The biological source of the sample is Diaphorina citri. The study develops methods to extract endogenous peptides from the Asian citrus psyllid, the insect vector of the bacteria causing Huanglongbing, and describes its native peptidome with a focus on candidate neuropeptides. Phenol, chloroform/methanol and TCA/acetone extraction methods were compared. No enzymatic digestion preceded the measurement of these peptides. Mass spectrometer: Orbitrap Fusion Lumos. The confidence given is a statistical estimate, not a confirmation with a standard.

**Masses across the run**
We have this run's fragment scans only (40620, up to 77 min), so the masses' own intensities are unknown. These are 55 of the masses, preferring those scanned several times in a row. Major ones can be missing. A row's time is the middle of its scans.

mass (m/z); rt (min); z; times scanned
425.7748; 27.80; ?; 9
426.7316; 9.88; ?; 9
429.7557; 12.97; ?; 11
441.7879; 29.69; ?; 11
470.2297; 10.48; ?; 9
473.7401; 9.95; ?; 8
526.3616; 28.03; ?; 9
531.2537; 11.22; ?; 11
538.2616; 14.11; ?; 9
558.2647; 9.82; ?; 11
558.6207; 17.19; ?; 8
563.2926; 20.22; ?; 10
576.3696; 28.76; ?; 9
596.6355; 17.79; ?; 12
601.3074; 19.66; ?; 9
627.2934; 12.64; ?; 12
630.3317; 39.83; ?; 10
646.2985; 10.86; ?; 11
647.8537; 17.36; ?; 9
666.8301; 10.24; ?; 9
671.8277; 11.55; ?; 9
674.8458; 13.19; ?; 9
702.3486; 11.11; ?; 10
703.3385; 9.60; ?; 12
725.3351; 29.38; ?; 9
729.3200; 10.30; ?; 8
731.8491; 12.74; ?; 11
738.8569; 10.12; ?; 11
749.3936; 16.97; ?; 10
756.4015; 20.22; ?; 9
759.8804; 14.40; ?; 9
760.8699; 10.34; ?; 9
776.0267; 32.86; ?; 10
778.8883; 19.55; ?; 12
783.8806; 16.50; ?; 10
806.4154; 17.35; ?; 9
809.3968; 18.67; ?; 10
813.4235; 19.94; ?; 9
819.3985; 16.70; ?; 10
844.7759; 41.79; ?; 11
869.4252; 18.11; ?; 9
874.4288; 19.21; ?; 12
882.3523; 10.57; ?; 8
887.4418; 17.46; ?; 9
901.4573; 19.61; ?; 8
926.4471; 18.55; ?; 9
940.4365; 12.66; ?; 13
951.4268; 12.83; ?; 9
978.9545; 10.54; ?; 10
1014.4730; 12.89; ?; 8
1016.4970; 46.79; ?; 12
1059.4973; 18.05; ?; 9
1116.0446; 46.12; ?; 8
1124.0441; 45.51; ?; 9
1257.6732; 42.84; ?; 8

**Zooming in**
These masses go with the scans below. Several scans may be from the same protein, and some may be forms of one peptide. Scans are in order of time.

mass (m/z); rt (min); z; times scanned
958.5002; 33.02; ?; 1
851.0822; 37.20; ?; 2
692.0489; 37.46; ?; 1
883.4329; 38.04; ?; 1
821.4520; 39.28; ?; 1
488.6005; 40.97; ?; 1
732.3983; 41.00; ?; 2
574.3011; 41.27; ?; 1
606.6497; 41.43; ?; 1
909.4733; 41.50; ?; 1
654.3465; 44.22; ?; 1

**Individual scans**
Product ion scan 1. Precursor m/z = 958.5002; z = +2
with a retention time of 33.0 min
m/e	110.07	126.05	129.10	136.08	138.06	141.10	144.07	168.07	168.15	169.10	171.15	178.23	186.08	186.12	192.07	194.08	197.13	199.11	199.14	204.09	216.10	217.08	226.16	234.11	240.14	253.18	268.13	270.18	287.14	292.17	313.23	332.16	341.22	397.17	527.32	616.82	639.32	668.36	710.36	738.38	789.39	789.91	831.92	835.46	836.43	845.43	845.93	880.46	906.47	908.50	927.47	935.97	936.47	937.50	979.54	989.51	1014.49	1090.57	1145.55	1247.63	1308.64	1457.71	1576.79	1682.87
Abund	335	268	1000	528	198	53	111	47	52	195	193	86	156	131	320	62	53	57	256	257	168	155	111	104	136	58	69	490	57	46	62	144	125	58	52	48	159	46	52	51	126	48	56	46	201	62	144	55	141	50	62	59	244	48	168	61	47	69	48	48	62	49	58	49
Match: VVAAPAVYHAPVATTYANT
Match probability: 90%
Source protein: Cuticle protein 12.5-like (LOC103511709, A0A1S3D5E8)
Matched peaks: 110.07 (imm. H), 136.08 (imm. Y), 171.15 (a2), 199.14 (b2), 216.10 (y2-H2O), 217.08 (y2-NH3), 234.11 (y2), 240.14 (internal-AAP), 270.18 (b3), 287.14 (y3-H2O), 341.22 (b4), 639.32 (internal-PAVYHA), 908.50 (b9), 979.54 (b10), 1145.55 (y11), 1308.64 (y12), 1682.87 (b17)

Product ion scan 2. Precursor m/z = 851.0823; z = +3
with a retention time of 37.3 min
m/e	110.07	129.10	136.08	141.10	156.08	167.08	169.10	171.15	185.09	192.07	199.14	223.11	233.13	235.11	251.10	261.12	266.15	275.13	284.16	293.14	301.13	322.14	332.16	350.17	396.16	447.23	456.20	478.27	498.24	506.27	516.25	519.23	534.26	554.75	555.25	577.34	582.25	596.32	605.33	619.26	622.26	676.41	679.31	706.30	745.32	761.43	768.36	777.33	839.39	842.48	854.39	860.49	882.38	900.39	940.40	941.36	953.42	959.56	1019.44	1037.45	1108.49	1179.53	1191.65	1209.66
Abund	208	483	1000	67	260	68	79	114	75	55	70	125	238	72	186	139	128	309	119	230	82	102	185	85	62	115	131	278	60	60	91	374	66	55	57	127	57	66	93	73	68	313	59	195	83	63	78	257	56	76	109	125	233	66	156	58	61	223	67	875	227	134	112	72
Match: VVKSYVPSVYSYAAPYASYYHH
Match probability: 99%
Source protein: Cuticle protein 12.5-like (LOC103511709, A0A1S3D5E8)
Matched peaks: 110.07 (imm. H), 136.08 (imm. Y), 141.10 (internal-AP-CO), 156.08 (y1), 167.08 (internal-PS-H2O), 169.10 (internal-AP), 171.15 (a2), 185.09 (internal-PS), 199.14 (b2), 223.11 (internal-SY-CO), 233.13 (internal-PY-CO), 235.11 (internal-YA), 251.10 (internal-SY), 261.12 (internal-PY), 266.15 (internal-VPS-H2O), 275.13 (y2-H2O), 284.16 (internal-VPS), 293.14 (y2), 301.13 (internal-YH), 322.14 (internal-SYA), 332.16 (internal-APY), 350.17 (internal-SYV), 447.23 (internal-SYVP), 456.20 (y3), 478.27 (internal-VKSY), 519.23 (y8++), 534.26 (internal-PSVYS), 554.75 (y9++), 555.25 (y9++ isotope), 577.34 (b5), 596.32 (b11-H2O++), 605.33 (b11++), 619.26 (y4), 676.41 (b6), 706.30 (y5), 777.33 (y6), 842.48 (b8-H2O), 860.49 (b8), 940.40 (y7), 959.56 (b9), 1019.44 (y8-H2O), 1037.45 (y8), 1108.49 (y9), 1179.53 (y10), 1191.65 (b11-H2O), 1209.66 (b11)

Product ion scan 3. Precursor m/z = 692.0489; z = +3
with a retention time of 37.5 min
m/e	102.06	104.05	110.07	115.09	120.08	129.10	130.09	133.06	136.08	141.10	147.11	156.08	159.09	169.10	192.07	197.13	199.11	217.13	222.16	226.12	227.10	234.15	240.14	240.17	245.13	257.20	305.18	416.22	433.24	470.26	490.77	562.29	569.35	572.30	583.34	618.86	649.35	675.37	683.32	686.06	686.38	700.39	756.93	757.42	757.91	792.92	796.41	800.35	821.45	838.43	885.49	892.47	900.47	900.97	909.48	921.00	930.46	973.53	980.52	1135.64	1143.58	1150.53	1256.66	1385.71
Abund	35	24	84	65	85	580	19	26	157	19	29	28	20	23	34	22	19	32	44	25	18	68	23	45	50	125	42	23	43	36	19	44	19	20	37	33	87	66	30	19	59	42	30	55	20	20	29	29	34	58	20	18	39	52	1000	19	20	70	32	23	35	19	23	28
Match: KKPQERGDLIAYLEQASK
Match probability: 99%
Source protein: Cytochrome c (LOC103507048, A0A1S3CX88)
Matched peaks: 102.06 (imm. E), 129.10 (b2++), 130.09 (y1-NH3), 136.08 (imm. Y), 147.11 (y1), 226.12 (internal-PQ), 234.15 (y2), 240.17 (b2-NH3), 257.20 (b2), 305.18 (y3), 416.22 (y4-NH3), 433.24 (y4), 470.26 (b8++), 562.29 (y5), 583.34 (b10++), 618.86 (b11++), 649.35 (y17+++), 675.37 (y6), 686.38 (precursor-NH3+++), 700.39 (b12++), 756.93 (b13++), 821.45 (b14++), 838.43 (y7), 885.49 (b15++), 900.47 (y16-H2O++), 900.97 (y16-NH3++), 909.48 (y8), 921.00 (b16++), 973.53 (y17++), 1135.64 (y10)

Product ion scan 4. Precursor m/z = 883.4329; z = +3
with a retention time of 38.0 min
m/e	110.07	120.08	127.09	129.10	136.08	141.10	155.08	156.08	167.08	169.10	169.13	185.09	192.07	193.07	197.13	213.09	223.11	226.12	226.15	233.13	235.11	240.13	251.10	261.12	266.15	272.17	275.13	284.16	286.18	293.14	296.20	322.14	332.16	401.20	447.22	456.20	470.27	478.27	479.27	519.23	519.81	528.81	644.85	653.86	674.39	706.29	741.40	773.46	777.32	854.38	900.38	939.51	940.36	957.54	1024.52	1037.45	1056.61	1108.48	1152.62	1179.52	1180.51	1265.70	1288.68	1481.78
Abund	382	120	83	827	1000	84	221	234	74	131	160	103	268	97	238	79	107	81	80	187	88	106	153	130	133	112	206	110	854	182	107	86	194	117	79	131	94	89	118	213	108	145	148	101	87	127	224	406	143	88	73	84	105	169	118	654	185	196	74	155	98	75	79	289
Against scan 2, this peptide measures about 97.05 Da heavier. Shared peaks include scan 2's y2, y3, y5, y6, y8, y8++, y9 and y10. Moved by the same mass: that scan's b2 to 296.20 (b3 here), b5 to 674.39 (b6 here), b6 to 773.46 (b7 here), b8 to 957.54 (b9 here), b9 to 1056.61 (b10 here).
Match: PVVKSYVPSVYSYAAPYASYYHH
Match probability: 99%
Source protein: Cuticle protein 12.5-like (LOC103511709, A0A1S3D5E8)
Matched peaks: 110.07 (imm. H), 136.08 (imm. Y), 141.10 (internal-AP-CO), 156.08 (y1), 167.08 (internal-PS-H2O), 169.10 (internal-AP), 169.13 (a2), 185.09 (internal-PS), 197.13 (b2), 223.11 (internal-SY-CO), 233.13 (internal-PY-CO), 235.11 (internal-YA), 240.13 (internal-AAP), 251.10 (internal-SY), 261.12 (internal-PY), 266.15 (internal-VPS-H2O), 275.13 (y2-H2O), 284.16 (internal-VPS), 293.14 (y2), 296.20 (b3), 322.14 (internal-SYA), 332.16 (internal-APY), 447.22 (internal-SYVP), 456.20 (y3), 470.27 (b9-H2O++), 478.27 (internal-VKSY), 479.27 (b9++), 519.23 (y8++), 519.81 (b10-H2O++), 528.81 (b10++), 644.85 (b12-H2O++), 653.86 (b12++), 674.39 (b6), 706.29 (y5), 773.46 (b7), 777.32 (y6), 957.54 (b9), 1037.45 (y8), 1056.61 (b10), 1108.48 (y9), 1179.52 (y10)

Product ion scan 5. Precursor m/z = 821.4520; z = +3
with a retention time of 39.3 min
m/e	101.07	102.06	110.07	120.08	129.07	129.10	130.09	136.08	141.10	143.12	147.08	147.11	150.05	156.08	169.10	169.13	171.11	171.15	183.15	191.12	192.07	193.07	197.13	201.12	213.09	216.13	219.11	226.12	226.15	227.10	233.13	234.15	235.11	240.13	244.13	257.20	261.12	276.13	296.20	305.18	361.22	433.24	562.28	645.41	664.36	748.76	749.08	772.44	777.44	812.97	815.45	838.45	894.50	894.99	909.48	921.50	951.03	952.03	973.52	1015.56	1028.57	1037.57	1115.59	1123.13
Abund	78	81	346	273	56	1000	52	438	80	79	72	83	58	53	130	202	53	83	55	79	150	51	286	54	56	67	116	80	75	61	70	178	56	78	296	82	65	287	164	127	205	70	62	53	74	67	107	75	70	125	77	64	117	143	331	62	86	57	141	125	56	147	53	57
Relative to scan 3, this peptide measures about 388.21 Da heavier. The peaks in common include that scan's y1, y2, y3, y4, y5, y7, y8 and y17++. Moved by the same mass, divided by the ion's charge: that scan's b2 to 645.41 (b6 here), b8++ to 664.36 (b12++ here), b10++ to 777.44 (b14++ here), b11++ to 812.97 (b15++ here), b12++ to 894.50 (b16++ here).
Match: FAGIKKPQERGDLIAYLEQASK
Match probability: 99%
Source protein: Cytochrome c (LOC103507048, A0A1S3CX88)
Matched peaks: 101.07 (imm. Q), 102.06 (imm. E), 120.08 (imm. F), 129.07 (internal-AG), 129.10 (y1-H2O), 130.09 (y1-NH3), 136.08 (imm. Y), 143.12 (internal-GI-CO), 147.11 (y1), 171.11 (internal-GI), 191.12 (a2), 216.13 (y2-H2O), 219.11 (b2), 226.12 (internal-PQ), 226.15 (internal-KP), 234.15 (y2), 235.11 (internal-AY), 257.20 (internal-KK), 276.13 (b3), 305.18 (y3), 433.24 (y4), 562.28 (y5), 645.41 (b6), 664.36 (b12++), 748.76 (y20+++), 749.08 (y20+++ isotope), 777.44 (b14++), 812.97 (b15++), 815.45 (precursor-H2O+++), 838.45 (y7), 894.50 (b16++), 894.99 (b16++ isotope), 909.48 (y8), 951.03 (b17++), 973.52 (y17++), 1015.56 (b18++), 1028.57 (y18-H2O++), 1037.57 (y18++)

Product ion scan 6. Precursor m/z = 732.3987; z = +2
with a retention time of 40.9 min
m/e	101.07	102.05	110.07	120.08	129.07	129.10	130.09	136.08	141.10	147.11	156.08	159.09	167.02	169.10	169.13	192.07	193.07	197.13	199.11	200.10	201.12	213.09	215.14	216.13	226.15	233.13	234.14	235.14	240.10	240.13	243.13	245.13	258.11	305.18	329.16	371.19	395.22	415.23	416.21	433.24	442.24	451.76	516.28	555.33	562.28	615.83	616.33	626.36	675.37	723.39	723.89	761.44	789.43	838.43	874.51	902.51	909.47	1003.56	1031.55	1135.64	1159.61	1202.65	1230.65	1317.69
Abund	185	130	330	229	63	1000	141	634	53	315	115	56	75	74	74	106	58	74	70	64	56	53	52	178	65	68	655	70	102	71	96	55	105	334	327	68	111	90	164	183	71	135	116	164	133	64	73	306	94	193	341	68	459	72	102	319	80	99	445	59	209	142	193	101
Compared with scan 3, the neutral mass is about 610.34 Da lighter. Shared peaks include scan 3's y2, y3, y4, y5, y6, y7, y8 and y10. Moved by the same mass, divided by the ion's charge: that scan's b12++ to 395.22 (b7++ here), b13++ to 451.76 (b8++ here), b14++ to 516.28 (b9++ here), b16++ to 615.83 (b11++ here).
Match: RGDLIAYLEQASK
Match probability: 99%
Source protein: Cytochrome c (LOC103507048, A0A1S3CX88)
Matched peaks: 101.07 (imm. Q), 102.05 (imm. E), 129.10 (y1-H2O), 130.09 (y1-NH3), 136.08 (imm. Y), 147.11 (y1), 200.10 (internal-QA), 215.14 (internal-LE-CO), 216.13 (y2-H2O), 234.14 (y2), 240.10 (internal-EQ-H2O), 243.13 (internal-LE), 258.11 (internal-EQ), 305.18 (y3), 329.16 (b3), 371.19 (internal-LEQ), 395.22 (b7++), 415.23 (y4-H2O), 416.21 (y4-NH3), 433.24 (y4), 442.24 (b4), 451.76 (b8++), 516.28 (b9++), 555.33 (b5), 562.28 (y5), 615.83 (b11++), 616.33 (b11++ isotope), 626.36 (b6), 675.37 (y6), 723.39 (precursor-H2O++), 723.89 (precursor-NH3++), 761.44 (a7), 789.43 (b7), 838.43 (y7), 874.51 (a8), 902.51 (b8), 909.47 (y8), 1003.56 (a9), 1031.55 (b9), 1135.64 (y10), 1159.61 (b10), 1202.65 (a11), 1230.65 (b11), 1317.69 (b12)

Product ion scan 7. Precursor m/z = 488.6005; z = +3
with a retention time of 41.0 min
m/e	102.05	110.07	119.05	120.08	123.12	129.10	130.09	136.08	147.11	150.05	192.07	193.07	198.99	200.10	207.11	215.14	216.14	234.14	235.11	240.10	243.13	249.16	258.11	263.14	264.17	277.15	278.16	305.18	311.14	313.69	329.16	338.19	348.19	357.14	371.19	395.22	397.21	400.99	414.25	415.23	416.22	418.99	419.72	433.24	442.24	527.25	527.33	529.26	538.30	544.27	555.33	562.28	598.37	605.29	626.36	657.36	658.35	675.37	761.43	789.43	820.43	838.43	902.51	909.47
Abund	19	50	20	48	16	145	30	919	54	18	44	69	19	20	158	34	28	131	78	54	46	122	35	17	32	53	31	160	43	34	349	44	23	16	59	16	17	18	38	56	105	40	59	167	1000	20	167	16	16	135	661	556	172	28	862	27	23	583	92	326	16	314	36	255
Same neutral mass as scan 6, at another charge and at about the same time. Recurring here: that scan's y1, y2, y3, y4, y5, y6, y7 and y8.
Match: RGDLIAYLEQASK
Match probability: 99%
Source protein: Cytochrome c (LOC103507048, A0A1S3CX88)
Matched peaks: 102.05 (imm. E), 129.10 (y1-H2O), 130.09 (y1-NH3), 136.08 (imm. Y), 147.11 (y1), 200.10 (internal-QA), 207.11 (internal-AY-CO), 215.14 (internal-LE-CO), 216.14 (y2-H2O), 234.14 (y2), 235.11 (internal-AY), 240.10 (internal-EQ-H2O), 243.13 (internal-LE), 249.16 (internal-YL-CO), 258.11 (internal-EQ), 277.15 (internal-YL), 278.16 (b5++), 305.18 (y3), 313.69 (b6++), 329.16 (b3), 338.19 (y6++), 348.19 (internal-IAY), 371.19 (internal-LEQ), 395.22 (b7++), 414.25 (a4), 415.23 (y4-H2O), 416.22 (y4-NH3), 419.72 (y7++), 433.24 (y4), 442.24 (b4), 527.33 (a5), 538.30 (b5-NH3), 544.27 (y5-H2O), 555.33 (b5), 562.28 (y5), 598.37 (a6), 626.36 (b6), 657.36 (y6-H2O), 675.37 (y6), 761.43 (a7), 789.43 (b7), 838.43 (y7), 902.51 (b8), 909.47 (y8)

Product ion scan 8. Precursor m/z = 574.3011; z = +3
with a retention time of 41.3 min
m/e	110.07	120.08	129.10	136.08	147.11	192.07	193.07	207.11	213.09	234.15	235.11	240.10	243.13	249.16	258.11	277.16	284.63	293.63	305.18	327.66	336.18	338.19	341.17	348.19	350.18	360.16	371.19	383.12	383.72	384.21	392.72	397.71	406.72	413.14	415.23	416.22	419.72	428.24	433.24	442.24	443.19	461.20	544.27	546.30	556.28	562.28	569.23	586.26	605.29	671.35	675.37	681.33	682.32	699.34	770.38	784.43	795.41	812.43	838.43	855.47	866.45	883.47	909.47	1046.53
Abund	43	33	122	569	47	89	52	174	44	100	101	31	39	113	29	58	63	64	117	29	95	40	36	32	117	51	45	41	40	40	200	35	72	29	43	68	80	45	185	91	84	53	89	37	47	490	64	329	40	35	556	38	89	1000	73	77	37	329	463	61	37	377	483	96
Relative to scan 6, the neutral mass is about 257.10 Da heavier. The peaks in common include that scan's y1, y2, y3, y4, y5, y6, y7 and y8. Shifted by that mass: scan 6's b3 to 586.26 (b5 here), b4 to 699.34 (b6 here), b5 to 812.43 (b7 here), b6 to 883.47 (b8 here), b7 to 1046.53 (b9 here).
Match: QERGDLIAYLEQASK
Match probability: 99%
Source protein: Cytochrome c (LOC103507048, A0A1S3CX88)
Matched peaks: 129.10 (y1-H2O), 136.08 (imm. Y), 147.11 (y1), 207.11 (internal-AY-CO), 234.15 (y2), 235.11 (internal-AY), 240.10 (b2-H2O), 243.13 (internal-LE), 249.16 (internal-YL-CO), 258.11 (b2), 277.16 (internal-YL), 284.63 (b5-H2O++), 293.63 (b5++), 305.18 (y3), 338.19 (y6++), 341.17 (b6-H2O++), 348.19 (internal-IAY), 350.18 (b6++), 371.19 (internal-LEQ), 397.71 (b7-H2O++), 406.72 (b7++), 415.23 (y4-H2O), 416.22 (y4-NH3), 419.72 (y7++), 433.24 (y4), 442.24 (b8++), 544.27 (y5-H2O), 562.28 (y5), 569.23 (b5-NH3), 586.26 (b5), 671.35 (a6), 675.37 (y6), 681.33 (b6-H2O), 682.32 (b6-NH3), 699.34 (b6), 784.43 (a7), 795.41 (b7-NH3), 812.43 (b7), 838.43 (y7), 855.47 (a8), 866.45 (b8-NH3), 883.47 (b8), 909.47 (y8), 1046.53 (b9)

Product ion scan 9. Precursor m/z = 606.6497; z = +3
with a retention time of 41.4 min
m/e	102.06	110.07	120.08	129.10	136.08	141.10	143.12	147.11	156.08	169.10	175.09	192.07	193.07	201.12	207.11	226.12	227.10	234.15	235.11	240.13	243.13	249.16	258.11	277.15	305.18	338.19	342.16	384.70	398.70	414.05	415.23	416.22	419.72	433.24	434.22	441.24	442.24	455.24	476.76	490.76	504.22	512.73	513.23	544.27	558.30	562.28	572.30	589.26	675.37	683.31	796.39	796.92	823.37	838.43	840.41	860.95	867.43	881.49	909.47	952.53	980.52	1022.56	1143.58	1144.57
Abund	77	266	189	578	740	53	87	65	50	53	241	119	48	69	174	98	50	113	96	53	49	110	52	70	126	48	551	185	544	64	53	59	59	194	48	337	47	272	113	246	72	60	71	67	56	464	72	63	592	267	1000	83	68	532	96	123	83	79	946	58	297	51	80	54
Relative to scan 8, this peptide measures about 97.05 Da heavier. The peaks in common include scan 8's y2, y3, y4, y5, y6, y6++, y7 and y7++. Shifted by that mass, divided by the ion's charge: that scan's b5 to 683.31 (b6 here), b5++ to 342.16 (b6++ here), b6 to 796.39 (b7 here), b6++ to 398.70 (b7++ here), b7 to 909.47 (b8 here).
Match: PQERGDLIAYLEQASK
Match probability: 99%
Source protein: Cytochrome c (LOC103507048, A0A1S3CX88)
Matched peaks: 102.06 (imm. E), 129.10 (y1-H2O), 136.08 (imm. Y), 147.11 (y1), 207.11 (internal-AY-CO), 226.12 (b2), 234.15 (y2), 235.11 (internal-AY), 243.13 (internal-LE), 249.16 (internal-YL-CO), 258.11 (internal-QE), 277.15 (internal-YL), 305.18 (y3), 338.19 (y6++), 342.16 (b6++), 398.70 (b7++), 415.23 (y4-H2O), 419.72 (y7++), 433.24 (y4), 455.24 (b8++), 490.76 (b9++), 544.27 (y5-H2O), 562.28 (y5), 572.30 (b10++), 675.37 (y6), 683.31 (b6), 796.39 (b7), 796.92 (y14++), 838.43 (y7), 860.95 (y15++), 881.49 (a8), 909.47 (b8), 980.52 (b9), 1022.56 (y9), 1143.58 (b10)

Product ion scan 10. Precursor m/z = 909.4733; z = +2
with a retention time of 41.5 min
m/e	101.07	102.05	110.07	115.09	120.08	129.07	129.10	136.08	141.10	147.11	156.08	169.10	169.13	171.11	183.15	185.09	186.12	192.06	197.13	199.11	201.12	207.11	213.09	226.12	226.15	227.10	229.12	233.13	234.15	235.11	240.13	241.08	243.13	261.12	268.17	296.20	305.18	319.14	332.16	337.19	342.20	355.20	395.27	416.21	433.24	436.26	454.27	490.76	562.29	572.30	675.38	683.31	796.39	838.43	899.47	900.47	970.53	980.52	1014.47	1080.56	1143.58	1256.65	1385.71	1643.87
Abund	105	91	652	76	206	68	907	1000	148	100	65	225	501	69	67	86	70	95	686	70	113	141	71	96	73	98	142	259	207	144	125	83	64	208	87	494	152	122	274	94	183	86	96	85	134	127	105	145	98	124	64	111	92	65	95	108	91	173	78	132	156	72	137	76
The same neutral mass as scan 9, at another charge and at about the same time. The peaks in common include that scan's b10++, y1, y2, y3, y4, y5, y6 and y7.
Match: PQERGDLIAYLEQASK
Match probability: 99%
Source protein: Cytochrome c (LOC103507048, A0A1S3CX88)
Matched peaks: 101.07 (imm. Q), 102.05 (imm. E), 129.10 (y1-H2O), 136.08 (imm. Y), 147.11 (y1), 226.12 (b2), 234.15 (y2), 305.18 (y3), 342.20 (internal-DLI), 416.21 (y4-NH3), 433.24 (y4), 490.76 (b9++), 562.29 (y5), 572.30 (b10++), 675.38 (y6), 683.31 (b6), 796.39 (b7), 838.43 (y7), 900.47 (precursor-H2O++), 980.52 (b9), 1143.58 (b10), 1256.65 (b11), 1385.71 (b12)

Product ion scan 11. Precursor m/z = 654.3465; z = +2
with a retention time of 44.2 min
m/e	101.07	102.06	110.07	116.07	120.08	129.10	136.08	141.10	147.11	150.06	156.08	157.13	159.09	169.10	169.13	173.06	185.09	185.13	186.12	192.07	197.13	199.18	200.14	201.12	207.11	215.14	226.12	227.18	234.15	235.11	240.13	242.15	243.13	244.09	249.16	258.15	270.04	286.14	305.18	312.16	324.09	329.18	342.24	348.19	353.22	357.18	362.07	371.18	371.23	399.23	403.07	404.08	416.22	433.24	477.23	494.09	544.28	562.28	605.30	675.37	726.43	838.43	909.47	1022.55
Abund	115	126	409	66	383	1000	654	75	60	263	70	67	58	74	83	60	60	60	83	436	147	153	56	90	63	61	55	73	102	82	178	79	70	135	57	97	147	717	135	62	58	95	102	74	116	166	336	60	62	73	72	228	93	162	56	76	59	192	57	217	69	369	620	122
Against scan 7, this peptide measures about 156.10 Da lighter. Recurring here: scan 7's y1, y2, y3, y4, y5, y6, y7 and y8. Moved by the same mass: that scan's b3 to 173.06 (b2 here), b4 to 286.14 (b3 here), b5 to 399.23 (b4 here).
Match: GDLIAYLEQASK
Match probability: 99%
Source protein: Cytochrome c (LOC103507048, A0A1S3CX88)
Matched peaks: 101.07 (imm. Q), 102.06 (imm. E), 129.10 (y1-H2O), 136.08 (imm. Y), 147.11 (y1), 173.06 (b2), 234.15 (y2), 258.15 (a3), 286.14 (b3), 305.18 (y3), 329.18 (y6-H2O++), 348.19 (internal-IAY), 371.23 (a4), 399.23 (b4), 416.22 (y4-NH3), 433.24 (y4), 477.23 (internal-AYLE), 544.28 (y5-H2O), 562.28 (y5), 675.37 (y6), 838.43 (y7), 909.47 (y8), 1022.55 (y9)

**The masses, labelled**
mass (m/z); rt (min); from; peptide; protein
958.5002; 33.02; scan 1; VVAAPAVYHAPVATTYANT; Cuticle protein 12.5-like (A0A1S3D5E8)
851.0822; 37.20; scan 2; VVKSYVPSVYSYAAPYASYYHH; Cuticle protein 12.5-like (A0A1S3D5E8)
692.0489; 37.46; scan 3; KKPQERGDLIAYLEQASK; Cytochrome c (A0A1S3CX88)
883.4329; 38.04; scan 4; PVVKSYVPSVYSYAAPYASYYHH; Cuticle protein 12.5-like (A0A1S3D5E8)
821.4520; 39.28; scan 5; FAGIKKPQERGDLIAYLEQASK; Cytochrome c (A0A1S3CX88)
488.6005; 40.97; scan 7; RGDLIAYLEQASK; Cytochrome c (A0A1S3CX88)
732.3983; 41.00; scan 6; RGDLIAYLEQASK; Cytochrome c (A0A1S3CX88)
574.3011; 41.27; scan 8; QERGDLIAYLEQASK; Cytochrome c (A0A1S3CX88)
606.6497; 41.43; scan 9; PQERGDLIAYLEQASK; Cytochrome c (A0A1S3CX88)
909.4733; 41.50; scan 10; PQERGDLIAYLEQASK; Cytochrome c (A0A1S3CX88)
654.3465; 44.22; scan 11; GDLIAYLEQASK; Cytochrome c (A0A1S3CX88)

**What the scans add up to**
- Scans 1, 2 and 4: 3 peptides of Cuticle protein 12.5-like (LOC103511709, A0A1S3D5E8). These scans cover residues 76-94 and 133-155 of its 155 residues.
- Scans 3, 5, 6, 7, 8, 9, 10 and 11: 6 peptides of Cytochrome c (LOC103507048, A0A1S3CX88). These scans cover residues 87-108 of its 108 residues.